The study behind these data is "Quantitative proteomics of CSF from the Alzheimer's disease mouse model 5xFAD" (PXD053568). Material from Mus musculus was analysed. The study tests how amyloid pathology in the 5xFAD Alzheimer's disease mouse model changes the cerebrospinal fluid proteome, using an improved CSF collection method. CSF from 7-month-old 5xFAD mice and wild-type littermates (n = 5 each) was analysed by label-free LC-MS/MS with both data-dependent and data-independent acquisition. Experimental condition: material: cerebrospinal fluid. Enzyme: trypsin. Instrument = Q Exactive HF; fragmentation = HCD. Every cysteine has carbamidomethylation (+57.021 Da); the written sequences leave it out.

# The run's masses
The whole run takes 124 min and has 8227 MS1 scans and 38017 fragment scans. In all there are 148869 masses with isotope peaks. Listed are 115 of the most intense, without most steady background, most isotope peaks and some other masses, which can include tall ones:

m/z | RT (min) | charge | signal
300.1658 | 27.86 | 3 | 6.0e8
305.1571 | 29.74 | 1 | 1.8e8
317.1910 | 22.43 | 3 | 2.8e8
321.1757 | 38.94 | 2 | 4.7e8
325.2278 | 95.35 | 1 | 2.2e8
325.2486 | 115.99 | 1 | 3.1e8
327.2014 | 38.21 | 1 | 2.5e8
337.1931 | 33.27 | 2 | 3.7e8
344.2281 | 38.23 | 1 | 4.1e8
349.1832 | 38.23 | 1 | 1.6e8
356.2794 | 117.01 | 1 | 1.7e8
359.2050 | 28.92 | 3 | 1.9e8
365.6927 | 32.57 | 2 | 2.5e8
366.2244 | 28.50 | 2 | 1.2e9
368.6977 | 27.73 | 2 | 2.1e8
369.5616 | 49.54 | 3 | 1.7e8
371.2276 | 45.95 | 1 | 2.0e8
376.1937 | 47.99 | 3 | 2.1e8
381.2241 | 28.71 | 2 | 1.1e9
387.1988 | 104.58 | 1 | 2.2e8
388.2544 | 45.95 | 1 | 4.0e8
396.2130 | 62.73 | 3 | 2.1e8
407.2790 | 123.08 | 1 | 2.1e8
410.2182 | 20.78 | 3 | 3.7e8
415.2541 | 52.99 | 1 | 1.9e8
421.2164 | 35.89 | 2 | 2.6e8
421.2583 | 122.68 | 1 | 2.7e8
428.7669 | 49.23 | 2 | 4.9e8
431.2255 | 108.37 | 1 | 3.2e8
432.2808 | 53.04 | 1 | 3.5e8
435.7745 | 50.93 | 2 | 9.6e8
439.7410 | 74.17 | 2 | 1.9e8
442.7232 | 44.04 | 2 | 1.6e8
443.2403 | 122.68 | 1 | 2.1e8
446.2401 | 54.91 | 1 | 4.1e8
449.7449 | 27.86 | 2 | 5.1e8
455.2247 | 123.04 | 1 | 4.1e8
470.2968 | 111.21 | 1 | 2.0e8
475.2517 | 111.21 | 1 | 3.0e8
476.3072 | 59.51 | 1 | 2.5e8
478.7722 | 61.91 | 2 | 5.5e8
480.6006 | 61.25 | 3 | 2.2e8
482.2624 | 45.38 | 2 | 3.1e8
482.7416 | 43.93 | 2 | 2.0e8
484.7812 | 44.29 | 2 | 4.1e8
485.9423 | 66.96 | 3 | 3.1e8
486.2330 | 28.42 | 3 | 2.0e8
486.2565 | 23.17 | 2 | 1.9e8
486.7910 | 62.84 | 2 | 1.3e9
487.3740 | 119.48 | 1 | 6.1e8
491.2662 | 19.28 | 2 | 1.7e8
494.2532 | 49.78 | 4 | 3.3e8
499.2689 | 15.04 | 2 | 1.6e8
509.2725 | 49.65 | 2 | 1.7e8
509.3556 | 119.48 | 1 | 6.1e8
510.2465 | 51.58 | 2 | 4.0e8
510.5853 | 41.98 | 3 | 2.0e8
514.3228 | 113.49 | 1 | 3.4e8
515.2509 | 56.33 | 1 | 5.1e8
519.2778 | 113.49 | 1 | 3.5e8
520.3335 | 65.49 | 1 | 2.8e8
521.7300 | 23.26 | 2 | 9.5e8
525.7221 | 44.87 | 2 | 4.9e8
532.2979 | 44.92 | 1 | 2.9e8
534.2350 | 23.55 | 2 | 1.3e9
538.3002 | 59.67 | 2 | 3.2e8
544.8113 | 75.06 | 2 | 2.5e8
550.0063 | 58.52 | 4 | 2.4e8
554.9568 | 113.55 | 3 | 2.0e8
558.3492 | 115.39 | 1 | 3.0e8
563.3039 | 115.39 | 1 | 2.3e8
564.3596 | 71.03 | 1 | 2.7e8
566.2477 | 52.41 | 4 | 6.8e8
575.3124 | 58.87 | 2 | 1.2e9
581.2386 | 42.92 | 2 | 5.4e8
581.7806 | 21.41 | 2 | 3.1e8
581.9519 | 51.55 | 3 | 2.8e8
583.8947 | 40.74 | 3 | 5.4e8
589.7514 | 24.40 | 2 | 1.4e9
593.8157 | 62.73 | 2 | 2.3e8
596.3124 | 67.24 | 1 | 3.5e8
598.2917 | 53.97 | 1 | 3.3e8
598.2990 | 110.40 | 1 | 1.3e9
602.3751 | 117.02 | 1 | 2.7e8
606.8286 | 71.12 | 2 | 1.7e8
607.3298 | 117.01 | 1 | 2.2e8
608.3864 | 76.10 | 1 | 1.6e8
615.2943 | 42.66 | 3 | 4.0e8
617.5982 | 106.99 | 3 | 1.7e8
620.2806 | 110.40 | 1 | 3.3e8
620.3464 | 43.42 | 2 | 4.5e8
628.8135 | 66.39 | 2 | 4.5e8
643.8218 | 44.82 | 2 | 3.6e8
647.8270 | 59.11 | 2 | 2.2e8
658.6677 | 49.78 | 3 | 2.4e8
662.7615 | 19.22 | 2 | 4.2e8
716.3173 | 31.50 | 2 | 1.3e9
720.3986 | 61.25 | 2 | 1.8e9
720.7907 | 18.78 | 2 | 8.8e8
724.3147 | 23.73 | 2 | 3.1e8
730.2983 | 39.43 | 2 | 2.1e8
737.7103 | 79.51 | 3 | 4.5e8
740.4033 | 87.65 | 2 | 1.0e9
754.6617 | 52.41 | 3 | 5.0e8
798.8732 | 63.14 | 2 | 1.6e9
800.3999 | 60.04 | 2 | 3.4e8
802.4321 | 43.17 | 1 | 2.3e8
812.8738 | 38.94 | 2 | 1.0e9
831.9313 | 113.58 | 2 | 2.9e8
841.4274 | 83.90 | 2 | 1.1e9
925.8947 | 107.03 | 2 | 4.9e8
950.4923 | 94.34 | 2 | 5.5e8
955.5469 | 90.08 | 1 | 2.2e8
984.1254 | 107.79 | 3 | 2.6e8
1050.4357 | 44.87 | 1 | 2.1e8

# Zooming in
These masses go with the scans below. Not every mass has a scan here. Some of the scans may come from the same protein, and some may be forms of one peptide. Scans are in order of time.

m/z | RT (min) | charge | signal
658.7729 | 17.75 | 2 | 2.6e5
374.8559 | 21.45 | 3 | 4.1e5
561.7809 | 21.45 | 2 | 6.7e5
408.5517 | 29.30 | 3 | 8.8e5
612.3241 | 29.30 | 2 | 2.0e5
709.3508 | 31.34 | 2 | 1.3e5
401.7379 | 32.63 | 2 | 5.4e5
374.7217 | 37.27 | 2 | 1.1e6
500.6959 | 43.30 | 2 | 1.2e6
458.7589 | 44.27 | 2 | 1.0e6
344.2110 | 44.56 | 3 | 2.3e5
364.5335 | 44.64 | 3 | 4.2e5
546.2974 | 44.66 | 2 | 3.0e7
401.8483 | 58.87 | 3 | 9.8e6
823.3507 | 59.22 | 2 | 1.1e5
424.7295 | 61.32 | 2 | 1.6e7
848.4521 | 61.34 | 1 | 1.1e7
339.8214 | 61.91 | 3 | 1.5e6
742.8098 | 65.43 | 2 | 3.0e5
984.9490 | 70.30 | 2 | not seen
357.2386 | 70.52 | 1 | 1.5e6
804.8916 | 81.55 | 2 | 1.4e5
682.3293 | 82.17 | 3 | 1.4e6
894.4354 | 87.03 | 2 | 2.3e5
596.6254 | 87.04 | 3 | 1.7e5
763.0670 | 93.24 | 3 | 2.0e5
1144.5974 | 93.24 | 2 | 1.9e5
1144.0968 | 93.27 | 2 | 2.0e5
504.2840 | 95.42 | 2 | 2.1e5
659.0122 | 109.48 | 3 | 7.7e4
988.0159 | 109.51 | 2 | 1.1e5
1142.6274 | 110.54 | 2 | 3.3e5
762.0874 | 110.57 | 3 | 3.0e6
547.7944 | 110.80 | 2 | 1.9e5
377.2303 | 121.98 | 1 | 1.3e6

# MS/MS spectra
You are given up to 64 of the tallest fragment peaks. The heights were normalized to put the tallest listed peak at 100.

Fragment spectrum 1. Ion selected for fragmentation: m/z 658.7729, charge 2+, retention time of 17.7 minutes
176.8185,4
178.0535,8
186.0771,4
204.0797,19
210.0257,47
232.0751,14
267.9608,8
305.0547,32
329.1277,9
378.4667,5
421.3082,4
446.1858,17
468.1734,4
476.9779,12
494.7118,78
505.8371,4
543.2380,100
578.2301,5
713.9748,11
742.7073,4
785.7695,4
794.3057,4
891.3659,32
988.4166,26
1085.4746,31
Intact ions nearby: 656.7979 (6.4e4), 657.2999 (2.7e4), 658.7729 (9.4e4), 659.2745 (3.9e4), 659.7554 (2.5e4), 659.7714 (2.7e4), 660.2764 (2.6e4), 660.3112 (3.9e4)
Top candidate: CAPPPTDCEGGR
Confidence: highly likely, 90%
From: Serine protease HTRA1 (Htra1, Q9R118)
Peak labels:
543.2380 → y10(2+)
494.7118 → y9(2+)
891.3659 → y8
1085.4746 → y10
988.4166 → y9
204.0797 → a2
446.1858 → y8(2+)
232.0751 → b2
329.1277 → b3
578.2301 → y5
794.3057 → y7

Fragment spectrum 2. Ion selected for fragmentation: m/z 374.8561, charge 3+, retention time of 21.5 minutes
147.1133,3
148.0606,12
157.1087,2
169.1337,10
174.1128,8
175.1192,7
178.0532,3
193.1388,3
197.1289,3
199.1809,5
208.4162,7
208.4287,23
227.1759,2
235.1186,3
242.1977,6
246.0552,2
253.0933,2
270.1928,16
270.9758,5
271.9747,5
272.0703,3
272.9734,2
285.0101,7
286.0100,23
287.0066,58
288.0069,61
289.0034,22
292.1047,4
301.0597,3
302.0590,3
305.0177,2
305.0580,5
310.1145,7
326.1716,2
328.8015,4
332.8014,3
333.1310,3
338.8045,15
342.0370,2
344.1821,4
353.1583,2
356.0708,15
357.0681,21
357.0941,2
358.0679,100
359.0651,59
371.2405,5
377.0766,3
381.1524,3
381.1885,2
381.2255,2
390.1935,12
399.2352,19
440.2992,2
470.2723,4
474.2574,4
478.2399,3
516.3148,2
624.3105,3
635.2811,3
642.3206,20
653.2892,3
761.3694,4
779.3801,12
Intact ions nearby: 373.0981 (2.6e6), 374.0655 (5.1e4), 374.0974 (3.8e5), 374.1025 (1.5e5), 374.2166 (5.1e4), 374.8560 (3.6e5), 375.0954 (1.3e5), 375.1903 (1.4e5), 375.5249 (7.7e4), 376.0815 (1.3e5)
Top candidate: RLEAGDHPVE
Confidence: almost certain, 99%
From: SPARC (Sparc, P07214)
Peak labels:
642.3206 → b6
399.2352 → b3
270.1928 → b2
779.3801 → b7
390.1935 → b7(2+)
148.0606 → y1
242.1977 → a2
371.2405 → a3
761.3694 → b7-H2O
470.2723 → b4
344.1821 → y3
653.2892 → y6
635.2811 → y6-H2O
624.3105 → b6-H2O
381.2255 → b3-H2O
326.1716 → y3-H2O
381.1885 → b7-H2O(2+)

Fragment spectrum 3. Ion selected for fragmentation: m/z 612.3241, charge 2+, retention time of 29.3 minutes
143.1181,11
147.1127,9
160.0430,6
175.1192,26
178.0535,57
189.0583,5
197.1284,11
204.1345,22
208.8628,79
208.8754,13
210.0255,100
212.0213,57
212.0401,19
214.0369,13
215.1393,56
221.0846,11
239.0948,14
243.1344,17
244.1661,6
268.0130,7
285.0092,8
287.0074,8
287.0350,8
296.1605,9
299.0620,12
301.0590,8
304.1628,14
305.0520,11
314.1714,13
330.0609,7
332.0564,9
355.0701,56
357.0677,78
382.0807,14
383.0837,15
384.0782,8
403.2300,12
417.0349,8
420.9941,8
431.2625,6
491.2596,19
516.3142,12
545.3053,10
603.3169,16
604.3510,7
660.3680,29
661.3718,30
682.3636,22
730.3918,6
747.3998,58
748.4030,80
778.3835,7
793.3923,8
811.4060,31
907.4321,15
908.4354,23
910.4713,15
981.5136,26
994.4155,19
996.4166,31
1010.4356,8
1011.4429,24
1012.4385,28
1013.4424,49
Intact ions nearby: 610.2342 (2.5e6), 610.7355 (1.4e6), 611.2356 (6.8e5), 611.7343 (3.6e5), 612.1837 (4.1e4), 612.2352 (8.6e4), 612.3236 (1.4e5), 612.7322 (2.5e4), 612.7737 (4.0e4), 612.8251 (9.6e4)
Top candidate: EIAVEHNNLGK
Confidence: almost certain, 99%
From: Semaphorin-6D (Sema6d, Q76KF0)
Peak labels:
215.1393 → a2
811.4060 → y7
981.5136 → y9
204.1345 → y2
682.3636 → y6
491.2596 → y9(2+)
243.1344 → b2
603.3169 → prec-H2O(2+)
907.4321 → b8
910.4713 → y8
314.1714 → b3
545.3053 → y5
296.1605 → b3-H2O
147.1127 → y1
793.3923 → b7
431.2625 → y4

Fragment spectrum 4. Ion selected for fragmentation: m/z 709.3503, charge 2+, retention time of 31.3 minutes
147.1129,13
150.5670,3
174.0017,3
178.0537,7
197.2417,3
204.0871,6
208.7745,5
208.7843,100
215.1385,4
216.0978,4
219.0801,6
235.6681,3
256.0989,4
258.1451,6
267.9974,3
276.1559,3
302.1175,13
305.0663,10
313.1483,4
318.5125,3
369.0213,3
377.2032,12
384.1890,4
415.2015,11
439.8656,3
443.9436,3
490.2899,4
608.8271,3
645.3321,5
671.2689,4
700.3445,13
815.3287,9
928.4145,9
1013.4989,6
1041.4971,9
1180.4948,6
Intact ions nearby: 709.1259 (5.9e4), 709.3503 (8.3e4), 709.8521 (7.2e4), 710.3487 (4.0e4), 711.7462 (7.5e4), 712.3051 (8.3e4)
Top candidate: ERDEGNNLLTEK
Confidence: highly likely, 90%
From: SPARC (Sparc, P07214)
Peak labels:
700.3445 → prec-H2O(2+)
147.1129 → y1
377.2032 → y3
1041.4971 → b9
928.4145 → b8
815.3287 → b7
258.1451 → y2-H2O
1013.4989 → a9
490.2899 → y4
276.1559 → y2

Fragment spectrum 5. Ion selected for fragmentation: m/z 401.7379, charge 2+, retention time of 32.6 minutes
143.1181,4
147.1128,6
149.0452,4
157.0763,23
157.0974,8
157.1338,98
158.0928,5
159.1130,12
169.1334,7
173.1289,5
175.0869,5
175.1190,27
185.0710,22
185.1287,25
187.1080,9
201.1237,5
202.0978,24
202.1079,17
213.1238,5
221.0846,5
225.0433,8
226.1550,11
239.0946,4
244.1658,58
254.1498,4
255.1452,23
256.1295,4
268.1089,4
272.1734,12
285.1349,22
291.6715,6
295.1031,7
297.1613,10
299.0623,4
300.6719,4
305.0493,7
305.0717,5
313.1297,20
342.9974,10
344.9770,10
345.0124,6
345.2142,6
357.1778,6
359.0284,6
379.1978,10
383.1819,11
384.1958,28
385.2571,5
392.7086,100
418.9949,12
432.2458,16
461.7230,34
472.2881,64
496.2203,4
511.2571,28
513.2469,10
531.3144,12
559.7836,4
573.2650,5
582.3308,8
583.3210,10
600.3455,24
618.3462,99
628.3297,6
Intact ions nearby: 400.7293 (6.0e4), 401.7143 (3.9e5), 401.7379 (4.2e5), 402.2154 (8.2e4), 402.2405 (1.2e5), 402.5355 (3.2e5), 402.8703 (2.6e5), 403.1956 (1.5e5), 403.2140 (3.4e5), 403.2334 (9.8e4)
Top candidate: ALSVSTPK
Confidence: almost certain, 99%
From: Angiotensin-converting enzyme (Ace, P09470)
Peak labels:
618.3462 → y6
157.1338 → a2
244.1658 → y2
185.1287 → b2
432.2458 → y4
531.3144 → y5
226.1550 → y2-H2O
147.1128 → y1
345.2142 → y3
300.6719 → y6-H2O(2+)
254.1498 → b3-H2O

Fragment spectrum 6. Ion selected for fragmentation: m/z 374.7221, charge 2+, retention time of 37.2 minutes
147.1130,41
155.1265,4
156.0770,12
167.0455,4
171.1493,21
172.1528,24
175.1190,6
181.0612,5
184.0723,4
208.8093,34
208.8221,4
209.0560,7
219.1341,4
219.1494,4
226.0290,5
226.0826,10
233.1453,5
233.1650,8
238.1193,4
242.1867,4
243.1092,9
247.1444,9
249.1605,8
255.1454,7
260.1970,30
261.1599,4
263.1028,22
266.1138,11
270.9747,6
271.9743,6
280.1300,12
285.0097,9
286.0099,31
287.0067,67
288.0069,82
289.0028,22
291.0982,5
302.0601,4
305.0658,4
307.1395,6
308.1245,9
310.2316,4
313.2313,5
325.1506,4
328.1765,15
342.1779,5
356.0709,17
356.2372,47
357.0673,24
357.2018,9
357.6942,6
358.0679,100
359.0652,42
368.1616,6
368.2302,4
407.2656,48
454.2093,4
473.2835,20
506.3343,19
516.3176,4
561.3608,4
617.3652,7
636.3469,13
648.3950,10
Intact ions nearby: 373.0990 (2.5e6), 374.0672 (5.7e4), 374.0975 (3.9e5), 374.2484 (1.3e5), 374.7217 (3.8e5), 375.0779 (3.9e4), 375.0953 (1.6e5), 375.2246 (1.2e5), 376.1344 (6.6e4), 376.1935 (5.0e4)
Top candidate: AGNVFLK
Confidence: highly likely, 90%
From: Ubiquitin-fold modifier 1 (Ufm1, P61961)
Peak labels:
407.2656 → y3
147.1130 → y1
260.1970 → y2
506.3343 → y4
226.0826 → b3-NH3
243.1092 → b3
342.1779 → b4
325.1506 → b4-NH3
242.1867 → y2-H2O

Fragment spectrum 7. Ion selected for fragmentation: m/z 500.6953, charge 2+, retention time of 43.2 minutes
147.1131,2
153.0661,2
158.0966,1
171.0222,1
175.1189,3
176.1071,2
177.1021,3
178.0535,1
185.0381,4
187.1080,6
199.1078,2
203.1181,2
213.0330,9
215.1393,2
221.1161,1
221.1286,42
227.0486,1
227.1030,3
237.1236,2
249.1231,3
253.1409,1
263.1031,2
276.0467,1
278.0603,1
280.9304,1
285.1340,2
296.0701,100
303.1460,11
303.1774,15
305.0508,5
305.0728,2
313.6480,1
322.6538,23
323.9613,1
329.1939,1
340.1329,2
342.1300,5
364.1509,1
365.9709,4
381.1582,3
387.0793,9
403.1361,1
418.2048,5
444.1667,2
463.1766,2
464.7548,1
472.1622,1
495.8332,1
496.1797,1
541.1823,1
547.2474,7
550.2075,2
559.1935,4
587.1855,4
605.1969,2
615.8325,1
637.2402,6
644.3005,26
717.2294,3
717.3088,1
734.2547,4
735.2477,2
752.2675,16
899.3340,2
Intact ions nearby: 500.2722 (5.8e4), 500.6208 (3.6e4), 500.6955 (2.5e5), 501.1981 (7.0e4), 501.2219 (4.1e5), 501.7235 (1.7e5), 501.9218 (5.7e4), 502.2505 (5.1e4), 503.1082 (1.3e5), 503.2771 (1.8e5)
Top candidate: TFDSSCHF
Confidence: almost certain, 99%
From: SPARC (Sparc, P07214)
Peak labels:
221.1286 → a2
752.2675 → y6
303.1460 → y2
637.2402 → y5
734.2547 → y6-H2O
249.1231 → b2
463.1766 → y3
550.2075 → y4
899.3340 → y7
285.1340 → y2-H2O
472.1622 → int(SSCH)
364.1509 → b3

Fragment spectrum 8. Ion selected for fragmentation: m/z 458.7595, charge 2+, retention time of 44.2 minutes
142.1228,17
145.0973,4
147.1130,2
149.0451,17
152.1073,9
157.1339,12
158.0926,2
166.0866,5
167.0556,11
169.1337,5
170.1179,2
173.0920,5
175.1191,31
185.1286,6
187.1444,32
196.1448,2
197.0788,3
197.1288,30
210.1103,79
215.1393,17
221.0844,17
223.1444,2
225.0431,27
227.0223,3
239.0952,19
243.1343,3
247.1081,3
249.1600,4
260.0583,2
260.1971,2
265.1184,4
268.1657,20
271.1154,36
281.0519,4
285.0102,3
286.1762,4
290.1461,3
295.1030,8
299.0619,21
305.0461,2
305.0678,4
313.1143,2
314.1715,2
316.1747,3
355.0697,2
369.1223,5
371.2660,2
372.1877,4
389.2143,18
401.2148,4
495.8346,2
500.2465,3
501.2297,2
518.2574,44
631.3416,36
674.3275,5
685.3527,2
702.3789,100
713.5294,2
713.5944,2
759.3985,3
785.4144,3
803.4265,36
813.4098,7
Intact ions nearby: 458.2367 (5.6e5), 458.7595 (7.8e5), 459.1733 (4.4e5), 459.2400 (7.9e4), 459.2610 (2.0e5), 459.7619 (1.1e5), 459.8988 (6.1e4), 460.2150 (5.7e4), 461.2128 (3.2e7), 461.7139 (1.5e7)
Top candidate: LTAIEVDR
Confidence: almost certain, 99%
From: Semaphorin-6D (Sema6d, Q76KF0)
Peak labels:
702.3789 → y6
518.2574 → y4
631.3416 → y5
803.4265 → y7
187.1444 → a2
175.1191 → y1
197.1288 → b2-H2O
268.1657 → b3-H2O
389.2143 → y3
215.1393 → b2
157.1339 → int(AI-CO)
185.1286 → int(AI)
173.0920 → int(TA)
145.0973 → int(TA-CO)
372.1877 → y3-NH3
286.1762 → b3
500.2465 → y4-H2O
785.4144 → y7-H2O
243.1343 → int(IE)
290.1461 → y2
316.1747 → y5(2+)
314.1715 → int(AIE)
158.0926 → y1-NH3
685.3527 → y6-NH3
501.2297 → y4-NH3

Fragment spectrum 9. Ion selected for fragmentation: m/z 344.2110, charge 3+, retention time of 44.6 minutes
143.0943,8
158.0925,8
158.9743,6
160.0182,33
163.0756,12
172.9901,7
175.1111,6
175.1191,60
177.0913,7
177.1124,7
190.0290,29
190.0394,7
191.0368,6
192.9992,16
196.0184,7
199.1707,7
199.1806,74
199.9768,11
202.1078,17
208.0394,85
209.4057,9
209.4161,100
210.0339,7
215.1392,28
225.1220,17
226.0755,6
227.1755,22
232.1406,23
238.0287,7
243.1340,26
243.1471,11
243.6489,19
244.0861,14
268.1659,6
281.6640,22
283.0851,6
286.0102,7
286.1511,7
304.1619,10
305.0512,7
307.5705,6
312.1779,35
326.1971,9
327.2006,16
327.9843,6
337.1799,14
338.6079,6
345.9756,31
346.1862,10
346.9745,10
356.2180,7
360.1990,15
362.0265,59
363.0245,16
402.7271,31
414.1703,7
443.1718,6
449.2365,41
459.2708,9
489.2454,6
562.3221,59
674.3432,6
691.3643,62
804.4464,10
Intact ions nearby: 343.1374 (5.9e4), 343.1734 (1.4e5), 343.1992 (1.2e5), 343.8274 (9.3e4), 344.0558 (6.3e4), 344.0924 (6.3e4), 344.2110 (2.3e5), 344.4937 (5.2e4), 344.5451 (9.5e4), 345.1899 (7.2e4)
Top candidate: LLLELHHR
Confidence: almost certain, 99%
From: Potassium voltage-gated channel subfamily E regulatory beta subunit 5 (Kcne5, Q9QZ26)
Peak labels:
199.1806 → a2
691.3643 → y5
175.1191 → y1
562.3221 → y4
449.2365 → y3
312.1779 → y2
402.7271 → y6(2+)
281.6640 → y4(2+)
227.1755 → b2
225.1220 → y3(2+)
337.1799 → y5-H2O(2+)
346.1862 → y5(2+)
804.4464 → y6
459.2708 → y7(2+)
158.0925 → y1-NH3
356.2180 → int(LLE)
674.3432 → y5-NH3

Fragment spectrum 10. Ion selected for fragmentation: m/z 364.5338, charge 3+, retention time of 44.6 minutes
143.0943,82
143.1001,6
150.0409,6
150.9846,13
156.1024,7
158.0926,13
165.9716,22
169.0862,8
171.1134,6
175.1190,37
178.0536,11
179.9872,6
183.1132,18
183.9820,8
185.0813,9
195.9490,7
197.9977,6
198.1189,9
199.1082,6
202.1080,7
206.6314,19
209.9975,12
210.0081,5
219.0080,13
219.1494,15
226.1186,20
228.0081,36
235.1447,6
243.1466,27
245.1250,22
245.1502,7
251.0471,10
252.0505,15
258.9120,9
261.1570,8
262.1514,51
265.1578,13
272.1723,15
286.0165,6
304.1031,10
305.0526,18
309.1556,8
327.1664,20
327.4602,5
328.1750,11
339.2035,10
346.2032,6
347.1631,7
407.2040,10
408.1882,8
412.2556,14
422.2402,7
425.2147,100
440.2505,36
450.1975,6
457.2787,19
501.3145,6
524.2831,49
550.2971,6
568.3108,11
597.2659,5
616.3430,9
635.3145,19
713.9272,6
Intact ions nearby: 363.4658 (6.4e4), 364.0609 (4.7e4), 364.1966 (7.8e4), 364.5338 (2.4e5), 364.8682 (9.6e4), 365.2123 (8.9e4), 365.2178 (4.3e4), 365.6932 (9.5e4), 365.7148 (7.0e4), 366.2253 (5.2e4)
Top candidate: TPQIQVYSR
Confidence: almost certain, 99%
From: Beta-2-microglobulin (B2m, P01887)
Peak labels:
425.2147 → y3
262.1514 → y2
524.2831 → y4
175.1190 → y1
440.2505 → b4
245.1250 → y2-NH3
327.1664 → b3
226.1186 → int(PQ)
635.3145 → y5-NH3
412.2556 → a4
158.0926 → y1-NH3
568.3108 → b5
339.2035 → int(PQI)
407.2040 → y3-H2O
408.1882 → y3-NH3
309.1556 → b3-H2O
422.2402 → b4-H2O
199.1082 → b2
550.2971 → b5-H2O
171.1134 → a2

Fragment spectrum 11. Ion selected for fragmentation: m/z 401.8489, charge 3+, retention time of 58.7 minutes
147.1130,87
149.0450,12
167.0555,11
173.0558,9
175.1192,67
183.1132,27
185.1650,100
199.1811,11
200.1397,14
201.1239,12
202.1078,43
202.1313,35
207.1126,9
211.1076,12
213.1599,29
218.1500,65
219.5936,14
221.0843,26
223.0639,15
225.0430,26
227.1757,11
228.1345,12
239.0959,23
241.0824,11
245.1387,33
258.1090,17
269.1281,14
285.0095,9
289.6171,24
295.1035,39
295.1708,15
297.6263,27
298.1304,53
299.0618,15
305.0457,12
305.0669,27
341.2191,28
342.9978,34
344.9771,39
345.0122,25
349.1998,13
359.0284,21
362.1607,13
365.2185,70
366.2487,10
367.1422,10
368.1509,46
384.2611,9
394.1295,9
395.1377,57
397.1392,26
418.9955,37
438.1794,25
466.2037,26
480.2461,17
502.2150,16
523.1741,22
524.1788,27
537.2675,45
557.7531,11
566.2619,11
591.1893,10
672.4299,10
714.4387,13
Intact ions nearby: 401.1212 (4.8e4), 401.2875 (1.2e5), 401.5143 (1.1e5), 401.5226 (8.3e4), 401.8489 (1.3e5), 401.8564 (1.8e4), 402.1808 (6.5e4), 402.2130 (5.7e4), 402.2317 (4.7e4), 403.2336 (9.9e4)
Top candidate: not identified

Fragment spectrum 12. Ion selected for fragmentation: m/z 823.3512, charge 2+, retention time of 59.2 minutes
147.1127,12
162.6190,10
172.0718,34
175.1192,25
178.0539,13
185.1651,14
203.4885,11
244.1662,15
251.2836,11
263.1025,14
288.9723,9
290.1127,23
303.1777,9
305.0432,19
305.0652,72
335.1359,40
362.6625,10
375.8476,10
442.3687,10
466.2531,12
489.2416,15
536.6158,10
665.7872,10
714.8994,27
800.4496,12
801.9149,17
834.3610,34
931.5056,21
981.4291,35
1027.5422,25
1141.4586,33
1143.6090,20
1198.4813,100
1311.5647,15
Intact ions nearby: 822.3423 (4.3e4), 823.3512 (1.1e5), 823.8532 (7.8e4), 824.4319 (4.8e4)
Top candidate: GNYLGCFSEEGQER
Confidence: almost certain, 99%
From: Sialate:O-sulfotransferase 1 (Wscd1, Q80XH4)
Peak labels:
1198.4813 → y10
335.1359 → b3
981.4291 → y8
172.0718 → b2
834.3610 → y7
1141.4586 → y9
175.1192 → y1
1311.5647 → y11
489.2416 → y4

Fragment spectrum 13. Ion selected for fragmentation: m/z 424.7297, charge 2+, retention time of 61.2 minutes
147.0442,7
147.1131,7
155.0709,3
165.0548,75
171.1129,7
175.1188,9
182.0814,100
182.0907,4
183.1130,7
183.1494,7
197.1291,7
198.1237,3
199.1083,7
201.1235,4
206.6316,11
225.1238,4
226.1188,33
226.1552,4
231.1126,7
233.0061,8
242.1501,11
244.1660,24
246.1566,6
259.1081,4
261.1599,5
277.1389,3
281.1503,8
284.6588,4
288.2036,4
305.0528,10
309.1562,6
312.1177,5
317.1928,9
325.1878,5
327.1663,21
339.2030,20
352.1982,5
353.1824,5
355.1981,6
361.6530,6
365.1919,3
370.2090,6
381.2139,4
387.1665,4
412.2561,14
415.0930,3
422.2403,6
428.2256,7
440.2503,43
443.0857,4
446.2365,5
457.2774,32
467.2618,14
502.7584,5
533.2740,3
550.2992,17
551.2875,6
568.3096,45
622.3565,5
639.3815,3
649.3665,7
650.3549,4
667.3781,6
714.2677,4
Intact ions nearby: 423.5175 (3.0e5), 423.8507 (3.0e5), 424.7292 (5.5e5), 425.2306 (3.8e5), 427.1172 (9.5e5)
Relative to scan 10, the neutral mass is about 243.13 Da lighter. Recurring here: scan 10's b2, b3, b4 and b5. Shifted by that mass: that scan's y3 to 182.0814 (y1 here), y4 to 281.1503 (y2 here).
Top candidate: TPQIQVY
Confidence: highly likely, 95%
From: Beta-2-microglobulin (B2m, P01887)
Peak labels:
182.0814 → y1
568.3096 → b5
440.2503 → b4
327.1663 → b3
339.2030 → int(PQI)
550.2992 → b5-H2O
467.2618 → int(PQIQ)
412.2561 → a4
281.1503 → y2
649.3665 → b6-H2O
199.1083 → b2
171.1129 → a2
422.2403 → b4-H2O
667.3781 → b6
309.1562 → b3-H2O
551.2875 → b5-NH3
370.2090 → int(QIQ)
650.3549 → y5
639.3815 → a6

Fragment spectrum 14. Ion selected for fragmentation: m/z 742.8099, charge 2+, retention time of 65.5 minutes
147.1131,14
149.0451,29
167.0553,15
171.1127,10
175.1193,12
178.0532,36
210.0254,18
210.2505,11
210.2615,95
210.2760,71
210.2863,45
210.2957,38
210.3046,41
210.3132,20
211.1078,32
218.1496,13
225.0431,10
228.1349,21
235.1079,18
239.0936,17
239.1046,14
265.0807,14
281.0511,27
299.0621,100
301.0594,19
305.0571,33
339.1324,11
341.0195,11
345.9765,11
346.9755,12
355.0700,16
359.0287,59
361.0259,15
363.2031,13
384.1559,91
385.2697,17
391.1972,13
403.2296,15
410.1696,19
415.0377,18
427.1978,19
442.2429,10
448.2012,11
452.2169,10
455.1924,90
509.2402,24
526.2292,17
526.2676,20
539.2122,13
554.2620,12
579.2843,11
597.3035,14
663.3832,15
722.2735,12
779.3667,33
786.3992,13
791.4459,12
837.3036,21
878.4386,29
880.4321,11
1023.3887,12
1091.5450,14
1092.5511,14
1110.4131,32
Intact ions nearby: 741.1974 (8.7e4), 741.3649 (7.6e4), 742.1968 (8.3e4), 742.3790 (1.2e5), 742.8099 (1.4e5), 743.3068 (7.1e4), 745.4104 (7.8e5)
Top candidate: LGGFSWDNCDEGK
Confidence: highly likely, 90%
From: Ganglioside GM2 activator (Gm2a, Q60648)
Peak labels:
1110.4131 → y9
837.3036 → y7
228.1349 → b3
147.1131 → y1
1023.3887 → y8
722.2735 → y6
448.2012 → y4
171.1127 → b2

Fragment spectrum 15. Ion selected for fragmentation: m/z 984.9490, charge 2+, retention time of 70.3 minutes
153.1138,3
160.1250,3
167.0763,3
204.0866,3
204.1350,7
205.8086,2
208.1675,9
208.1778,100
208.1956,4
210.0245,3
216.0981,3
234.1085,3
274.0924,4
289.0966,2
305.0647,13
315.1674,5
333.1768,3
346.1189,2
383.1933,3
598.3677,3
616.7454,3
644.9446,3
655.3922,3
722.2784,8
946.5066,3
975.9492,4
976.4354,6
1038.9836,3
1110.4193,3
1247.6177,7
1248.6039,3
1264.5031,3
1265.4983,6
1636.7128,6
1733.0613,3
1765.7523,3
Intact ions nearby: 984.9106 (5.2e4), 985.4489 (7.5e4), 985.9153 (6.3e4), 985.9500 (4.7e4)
Against scan 14, this peptide measures about 484.28 Da heavier. Shared peaks include scan 14's y6 and y9. Shifted by that mass: scan 14's b2 to 655.3922 (b6 here).
Top candidate: RLSQLGGFSWDNCDEGK
Confidence: highly likely, 90%
From: Ganglioside GM2 activator (Gm2a, Q60648)
Peak labels:
722.2784 → y6
1247.6177 → b11
204.1350 → y2
976.4354 → prec-NH3(2+)
1636.7128 → b14
315.1674 → y3-H2O
975.9492 → prec-H2O(2+)
598.3677 → b5
1765.7523 → b15
655.3922 → b6
1110.4193 → y9
946.5066 → b9
333.1768 → y3

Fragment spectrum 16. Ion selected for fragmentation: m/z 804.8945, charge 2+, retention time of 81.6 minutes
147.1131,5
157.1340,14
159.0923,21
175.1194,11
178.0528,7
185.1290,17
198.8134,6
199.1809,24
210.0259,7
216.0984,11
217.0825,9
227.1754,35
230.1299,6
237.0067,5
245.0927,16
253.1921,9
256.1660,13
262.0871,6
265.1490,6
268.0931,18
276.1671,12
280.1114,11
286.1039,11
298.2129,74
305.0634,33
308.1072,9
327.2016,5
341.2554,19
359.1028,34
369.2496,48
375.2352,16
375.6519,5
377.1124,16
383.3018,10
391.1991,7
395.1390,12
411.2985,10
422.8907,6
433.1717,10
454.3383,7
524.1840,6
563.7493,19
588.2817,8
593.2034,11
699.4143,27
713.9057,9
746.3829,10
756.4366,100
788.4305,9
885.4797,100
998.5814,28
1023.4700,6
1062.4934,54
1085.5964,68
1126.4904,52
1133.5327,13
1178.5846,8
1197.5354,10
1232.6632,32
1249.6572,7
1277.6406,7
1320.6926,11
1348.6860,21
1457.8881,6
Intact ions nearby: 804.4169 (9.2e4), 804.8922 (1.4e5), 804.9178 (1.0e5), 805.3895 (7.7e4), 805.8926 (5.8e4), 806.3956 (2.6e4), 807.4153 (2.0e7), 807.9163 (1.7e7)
Top candidate: DTCFSLEGPNLVTR
Confidence: more likely than not, 75%
Peak labels:
885.4797 → y8
756.4366 → y7
1085.5964 → y10
359.1028 → b3-H2O
1232.6632 → y11
699.4143 → y6
377.1124 → b3
375.2352 → y3
395.1390 → int(CFS)
276.1671 → y2
175.1194 → y1
593.2034 → b5-H2O
217.0825 → b2
524.1840 → b4
327.2016 → int(NLV)

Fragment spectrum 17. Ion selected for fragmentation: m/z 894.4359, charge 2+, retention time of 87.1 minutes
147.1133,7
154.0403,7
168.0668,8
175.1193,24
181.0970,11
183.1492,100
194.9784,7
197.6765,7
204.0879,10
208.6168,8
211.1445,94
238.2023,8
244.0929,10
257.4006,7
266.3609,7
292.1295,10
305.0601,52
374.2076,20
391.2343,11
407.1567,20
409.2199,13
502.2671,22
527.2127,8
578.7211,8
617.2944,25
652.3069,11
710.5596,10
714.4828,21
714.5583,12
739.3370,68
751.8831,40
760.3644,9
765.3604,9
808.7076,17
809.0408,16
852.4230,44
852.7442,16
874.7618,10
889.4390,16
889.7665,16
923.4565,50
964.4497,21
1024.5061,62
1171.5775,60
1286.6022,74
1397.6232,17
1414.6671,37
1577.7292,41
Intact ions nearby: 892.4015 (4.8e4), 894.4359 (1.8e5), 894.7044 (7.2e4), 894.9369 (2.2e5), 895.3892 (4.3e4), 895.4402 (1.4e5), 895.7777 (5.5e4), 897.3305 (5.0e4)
Top candidate: PLYQDFTAISNEAYR
Confidence: almost certain, 99%
From: Angiotensin-converting enzyme (Ace, P09470)
Peak labels:
183.1492 → a2
211.1445 → b2
1286.6022 → y11
739.3370 → y6
1024.5061 → y9
1171.5775 → y10
923.4565 → y8
852.4230 → y7
1577.7292 → y13
1414.6671 → y12
617.2944 → b5
175.1193 → y1
502.2671 → b4
374.2076 → b3
407.1567 → int(YQD)
1397.6232 → y12-NH3
409.2199 → y3
652.3069 → y5
244.0929 → int(QD)
292.1295 → int(YQ)

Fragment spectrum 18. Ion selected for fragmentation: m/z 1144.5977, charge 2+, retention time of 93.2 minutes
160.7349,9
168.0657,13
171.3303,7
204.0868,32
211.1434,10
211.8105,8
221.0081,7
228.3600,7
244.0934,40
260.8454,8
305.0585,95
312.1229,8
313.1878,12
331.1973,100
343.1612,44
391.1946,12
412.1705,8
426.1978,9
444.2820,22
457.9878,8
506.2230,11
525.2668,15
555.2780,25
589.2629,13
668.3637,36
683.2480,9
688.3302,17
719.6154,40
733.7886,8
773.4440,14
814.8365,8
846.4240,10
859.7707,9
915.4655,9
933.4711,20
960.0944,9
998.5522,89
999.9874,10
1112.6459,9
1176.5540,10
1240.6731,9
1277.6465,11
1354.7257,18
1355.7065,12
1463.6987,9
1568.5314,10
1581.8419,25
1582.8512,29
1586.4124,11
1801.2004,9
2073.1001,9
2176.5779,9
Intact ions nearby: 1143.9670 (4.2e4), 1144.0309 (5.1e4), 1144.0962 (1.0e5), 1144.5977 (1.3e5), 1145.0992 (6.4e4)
Top candidate: DQVYTVNLNEIPQTEVIPSK selected as M+1
Confidence: almost certain, 99%
From: Semaphorin-6D (Sema6d, Q76KF0)
Peak labels:
331.1973 → y3
998.5522 → y9
343.1612 → b3
244.0934 → b2
668.3637 → int(PQTEVI)
1582.8512 → y14 isotope
1581.8419 → y14
555.2780 → int(PQTEV)
444.2820 → y4
933.4711 → b8
1354.7257 → y12
688.3302 → b6-H2O
773.4440 → y7
589.2629 → b5-H2O
313.1878 → y3-H2O
391.1946 → int(QVY)
506.2230 → b4
1176.5540 → b10
211.1434 → int(IP)
1240.6731 → y11
915.4655 → b8-H2O

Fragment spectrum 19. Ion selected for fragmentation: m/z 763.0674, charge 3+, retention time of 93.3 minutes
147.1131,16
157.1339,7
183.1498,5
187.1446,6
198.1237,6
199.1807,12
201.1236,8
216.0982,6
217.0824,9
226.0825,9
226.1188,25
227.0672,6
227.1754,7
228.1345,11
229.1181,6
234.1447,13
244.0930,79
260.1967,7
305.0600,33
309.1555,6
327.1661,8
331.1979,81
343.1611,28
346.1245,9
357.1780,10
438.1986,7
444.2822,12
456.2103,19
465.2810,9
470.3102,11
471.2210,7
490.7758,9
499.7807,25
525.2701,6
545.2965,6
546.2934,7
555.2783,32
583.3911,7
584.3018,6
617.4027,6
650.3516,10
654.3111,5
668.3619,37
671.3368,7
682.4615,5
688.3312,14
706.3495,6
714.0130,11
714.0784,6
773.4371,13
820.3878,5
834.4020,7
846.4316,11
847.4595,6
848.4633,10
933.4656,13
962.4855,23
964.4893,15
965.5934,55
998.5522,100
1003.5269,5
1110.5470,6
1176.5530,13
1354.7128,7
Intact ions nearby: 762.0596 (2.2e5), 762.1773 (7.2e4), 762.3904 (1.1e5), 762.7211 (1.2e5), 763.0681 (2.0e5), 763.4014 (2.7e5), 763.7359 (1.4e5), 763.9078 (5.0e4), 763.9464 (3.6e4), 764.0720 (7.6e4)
Top candidate: DQVYTVNLNEIPQTEVIPSK
Confidence: almost certain, 99%
From: Semaphorin-6D (Sema6d, Q76KF0)
Peak labels:
998.5522 → y9
331.1979 → y3
244.0930 → b2
668.3619 → int(PQTEVI)
555.2783 → int(PQTEV)
343.1611 → b3
499.7807 → y9(2+)
226.1188 → int(PQ)
456.2103 → int(PQTE)
147.1131 → y1
688.3312 → b6-H2O
773.4371 → y7
933.4656 → b8
1176.5530 → b10
234.1447 → y2
444.2822 → y4
228.1345 → int(QV)
357.1780 → int(LNE)
226.0825 → b2-H2O
490.7758 → y9-H2O(2+)
201.1236 → int(TV)
327.1661 → int(PQT)
471.2210 → int(NLNE)
1354.7128 → y12
216.0982 → a2
229.1181 → int(EV)
227.0672 → b2-NH3
198.1237 → int(PQ-CO)
309.1555 → int(PQT-H2O)
820.3878 → b7
Apparently also in the isolation window: TDESQPWVLPVVR (2+, m/z 763.41): b2 217.0824, b3 346.1245, y4 470.3102, y5 583.3911, y6 682.4615, y8 965.5934

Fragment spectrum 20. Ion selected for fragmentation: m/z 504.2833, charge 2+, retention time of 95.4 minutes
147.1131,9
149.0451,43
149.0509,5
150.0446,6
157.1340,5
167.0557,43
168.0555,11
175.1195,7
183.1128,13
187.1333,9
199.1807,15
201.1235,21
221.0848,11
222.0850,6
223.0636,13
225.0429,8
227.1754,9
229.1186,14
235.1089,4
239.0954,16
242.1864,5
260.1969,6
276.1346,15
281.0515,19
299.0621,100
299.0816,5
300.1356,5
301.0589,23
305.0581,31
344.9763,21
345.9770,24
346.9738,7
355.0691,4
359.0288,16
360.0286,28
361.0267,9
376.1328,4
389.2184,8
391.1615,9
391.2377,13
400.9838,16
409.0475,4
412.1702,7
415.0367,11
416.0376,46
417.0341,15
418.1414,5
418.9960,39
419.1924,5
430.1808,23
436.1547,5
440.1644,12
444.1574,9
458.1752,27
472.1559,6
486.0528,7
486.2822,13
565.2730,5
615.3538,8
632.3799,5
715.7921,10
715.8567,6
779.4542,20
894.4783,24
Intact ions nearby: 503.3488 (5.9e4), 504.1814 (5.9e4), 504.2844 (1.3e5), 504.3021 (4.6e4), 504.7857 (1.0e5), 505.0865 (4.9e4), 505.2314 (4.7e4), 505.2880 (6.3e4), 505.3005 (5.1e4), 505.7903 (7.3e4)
Top candidate: LDFQLMLK
Confidence: highly likely, 90%
From: Semaphorin-6D (Sema6d, Q76KF0)
Peak labels:
894.4783 → y7
201.1235 → a2
779.4542 → y6
229.1186 → b2
391.2377 → y3
147.1131 → y1
615.3538 → y5-NH3
260.1969 → y2
632.3799 → y5
242.1864 → y2-H2O

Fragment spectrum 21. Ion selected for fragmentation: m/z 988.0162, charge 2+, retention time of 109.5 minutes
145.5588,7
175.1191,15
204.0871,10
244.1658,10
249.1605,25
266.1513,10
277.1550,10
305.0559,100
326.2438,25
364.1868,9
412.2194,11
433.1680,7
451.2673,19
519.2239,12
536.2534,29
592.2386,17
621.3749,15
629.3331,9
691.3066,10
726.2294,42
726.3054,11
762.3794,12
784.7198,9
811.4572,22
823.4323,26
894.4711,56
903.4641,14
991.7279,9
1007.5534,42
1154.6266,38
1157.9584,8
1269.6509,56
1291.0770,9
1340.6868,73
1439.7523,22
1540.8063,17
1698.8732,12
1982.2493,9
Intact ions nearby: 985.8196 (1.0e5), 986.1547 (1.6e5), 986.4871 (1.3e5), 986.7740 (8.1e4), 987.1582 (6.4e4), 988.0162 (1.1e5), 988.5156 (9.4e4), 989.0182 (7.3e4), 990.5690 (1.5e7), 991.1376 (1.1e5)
Top candidate: LYSATVADFLASDAVIYR
Confidence: almost certain, 99%
From: Semaphorin-6D (Sema6d, Q76KF0)
Peak labels:
1340.6868 → y12
1269.6509 → y11
894.4711 → y8
1007.5534 → y9
1154.6266 → y10
823.4323 → y7
249.1605 → a2
1439.7523 → y13
451.2673 → y3
1540.8063 → y14
621.3749 → y5
175.1191 → y1
1698.8732 → y16
277.1550 → b2
364.1868 → b3

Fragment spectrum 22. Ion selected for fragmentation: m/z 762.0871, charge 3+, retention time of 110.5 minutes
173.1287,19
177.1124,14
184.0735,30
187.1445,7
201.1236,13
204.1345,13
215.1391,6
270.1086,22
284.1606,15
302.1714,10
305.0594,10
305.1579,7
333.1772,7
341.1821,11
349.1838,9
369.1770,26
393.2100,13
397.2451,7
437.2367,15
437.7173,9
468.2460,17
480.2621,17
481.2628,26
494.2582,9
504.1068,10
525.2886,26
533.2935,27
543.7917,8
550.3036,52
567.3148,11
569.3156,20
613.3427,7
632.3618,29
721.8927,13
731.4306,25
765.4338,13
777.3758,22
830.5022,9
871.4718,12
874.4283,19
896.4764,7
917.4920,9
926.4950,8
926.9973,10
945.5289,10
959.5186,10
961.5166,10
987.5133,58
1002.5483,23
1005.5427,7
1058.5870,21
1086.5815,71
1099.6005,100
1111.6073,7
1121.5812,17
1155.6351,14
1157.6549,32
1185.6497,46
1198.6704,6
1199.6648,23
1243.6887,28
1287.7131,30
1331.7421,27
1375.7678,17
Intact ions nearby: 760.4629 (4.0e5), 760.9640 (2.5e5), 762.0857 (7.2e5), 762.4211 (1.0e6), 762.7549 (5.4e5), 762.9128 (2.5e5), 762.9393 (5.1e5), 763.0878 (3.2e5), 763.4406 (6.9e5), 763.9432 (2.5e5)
Top candidate: SLTIQPDPIVVPGDVVVSLEGK with a sodium ion in place of a proton (+21.982 Da) (unlocalised)
Confidence: highly likely, 90%
From: Ganglioside GM2 activator (Gm2a, Q60648)
Peak labels:
1099.6005 → y11
1086.5815 → b10
987.5133 → b9
550.3036 → y11(2+)
1185.6497 → b11
1157.6549 → a11
632.3618 → y6
533.2935 → y5
369.1770 → int(VPGD)
731.4306 → y7
1002.5483 → y10
777.3758 → b7
270.1086 → int(PGD)
1058.5870 → a10
173.1287 → a2
874.4283 → b8
468.2460 → int(PGDVV)
284.1606 → b3-H2O
204.1345 → y2
201.1236 → b2
871.4718 → y17(2+)
567.3148 → int(PGDVVV)
302.1714 → b3
959.5186 → a9
945.5289 → y9
926.9973 → y18-H2O(2+) isotope
830.5022 → y8
926.4950 → y18-H2O(2+)
397.2451 → b4-H2O
187.1445 → int(LT-CO)
333.1772 → y3
215.1391 → int(LT)
1198.6704 → y12

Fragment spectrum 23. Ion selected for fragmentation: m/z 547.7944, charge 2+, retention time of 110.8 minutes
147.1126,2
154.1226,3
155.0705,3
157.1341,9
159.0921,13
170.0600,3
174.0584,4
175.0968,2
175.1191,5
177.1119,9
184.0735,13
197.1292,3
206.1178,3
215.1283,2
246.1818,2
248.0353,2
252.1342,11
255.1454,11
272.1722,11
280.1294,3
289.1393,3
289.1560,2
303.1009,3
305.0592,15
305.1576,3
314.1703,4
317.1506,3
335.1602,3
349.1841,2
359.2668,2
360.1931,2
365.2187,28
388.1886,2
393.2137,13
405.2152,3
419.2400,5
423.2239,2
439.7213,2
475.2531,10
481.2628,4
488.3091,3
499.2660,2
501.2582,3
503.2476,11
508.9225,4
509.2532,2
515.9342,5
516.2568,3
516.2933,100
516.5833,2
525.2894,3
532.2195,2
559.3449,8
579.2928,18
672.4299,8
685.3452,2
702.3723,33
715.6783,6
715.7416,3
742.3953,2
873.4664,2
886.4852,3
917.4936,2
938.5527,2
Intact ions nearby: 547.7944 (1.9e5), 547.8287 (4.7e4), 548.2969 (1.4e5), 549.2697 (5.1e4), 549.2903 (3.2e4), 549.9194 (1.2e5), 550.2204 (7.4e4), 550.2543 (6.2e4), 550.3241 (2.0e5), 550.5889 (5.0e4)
Top candidate: no peptide assigned

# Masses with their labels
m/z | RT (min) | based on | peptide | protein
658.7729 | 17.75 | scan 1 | CAPPPTDCEGGR | Htra1
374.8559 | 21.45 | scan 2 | RLEAGDHPVE | Sparc
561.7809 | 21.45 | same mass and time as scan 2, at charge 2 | RLEAGDHPVE | Sparc
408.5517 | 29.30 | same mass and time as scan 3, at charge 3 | EIAVEHNNLGK | Sema6d
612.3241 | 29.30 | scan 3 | EIAVEHNNLGK | Sema6d
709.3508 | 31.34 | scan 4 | ERDEGNNLLTEK | Sparc
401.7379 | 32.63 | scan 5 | ALSVSTPK | Ace
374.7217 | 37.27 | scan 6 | AGNVFLK | Ufm1
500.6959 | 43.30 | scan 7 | TFDSSCHF | Sparc
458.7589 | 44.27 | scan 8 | LTAIEVDR | Sema6d
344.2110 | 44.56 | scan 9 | LLLELHHR | Kcne5
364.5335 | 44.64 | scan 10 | TPQIQVYSR | B2m
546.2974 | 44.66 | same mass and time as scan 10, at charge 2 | TPQIQVYSR | B2m
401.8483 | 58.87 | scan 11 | unassigned | -
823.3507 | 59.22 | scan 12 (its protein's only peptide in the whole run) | GNYLGCFSEEGQER | Wscd1 (rests on one peptide)
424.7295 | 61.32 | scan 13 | TPQIQVY | B2m
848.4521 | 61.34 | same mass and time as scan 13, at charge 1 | TPQIQVY | B2m
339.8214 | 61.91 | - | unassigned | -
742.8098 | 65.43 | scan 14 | LGGFSWDNCDEGK | Gm2a
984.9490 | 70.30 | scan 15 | RLSQLGGFSWDNCDEGK | Gm2a
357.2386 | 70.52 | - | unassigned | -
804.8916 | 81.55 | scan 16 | DTCFSLEGPNLVTR (uncertain) | -
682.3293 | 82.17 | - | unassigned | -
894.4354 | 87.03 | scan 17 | PLYQDFTAISNEAYR | Ace
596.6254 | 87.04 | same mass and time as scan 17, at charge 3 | PLYQDFTAISNEAYR | Ace
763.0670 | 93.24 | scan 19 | DQVYTVNLNEIPQTEVIPSK | Sema6d
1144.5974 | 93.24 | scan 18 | DQVYTVNLNEIPQTEVIPSK selected as M+1 | Sema6d
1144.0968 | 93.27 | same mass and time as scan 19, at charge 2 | DQVYTVNLNEIPQTEVIPSK | Sema6d
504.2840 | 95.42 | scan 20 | LDFQLMLK | Sema6d
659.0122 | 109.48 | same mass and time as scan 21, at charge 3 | LYSATVADFLASDAVIYR | Sema6d
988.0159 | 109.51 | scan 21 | LYSATVADFLASDAVIYR | Sema6d
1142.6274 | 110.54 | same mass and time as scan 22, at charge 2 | SLTIQPDPIVVPGDVVVSLEGK with a sodium ion in place of a proton (+21.982 Da) (unlocalised) | Gm2a
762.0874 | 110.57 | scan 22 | SLTIQPDPIVVPGDVVVSLEGK with a sodium ion in place of a proton (+21.982 Da); the site is not settled | Gm2a
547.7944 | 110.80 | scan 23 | unassigned | -
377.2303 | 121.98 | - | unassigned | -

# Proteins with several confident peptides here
- Scans 2, 4 and 7: 3 peptides of SPARC (Sparc, P07214). These scans cover residues 117-124, 179-190 and 204-213 of its 302 residues.
- Scans 3, 8, 18, 19, 20 and 21: 5 peptides of Semaphorin-6D (Sema6d, Q76KF0). These scans cover residues 57-64, 75-94, 183-200, 239-249 and 421-428 of its 1073 residues.
- Scans 5 and 17: 2 peptides of Angiotensin-converting enzyme (Ace, P09470). These scans cover residues 207-221 and 1028-1035 of its 1312 residues.
- Scans 10 and 13: 2 peptides of Beta-2-microglobulin (B2m, P01887). These scans cover residues 24-32 of its 119 residues.
- Scans 14, 15 and 22: 3 peptides of Ganglioside GM2 activator (Gm2a, Q60648). These scans cover residues 27-43 and 50-71 of its 193 residues.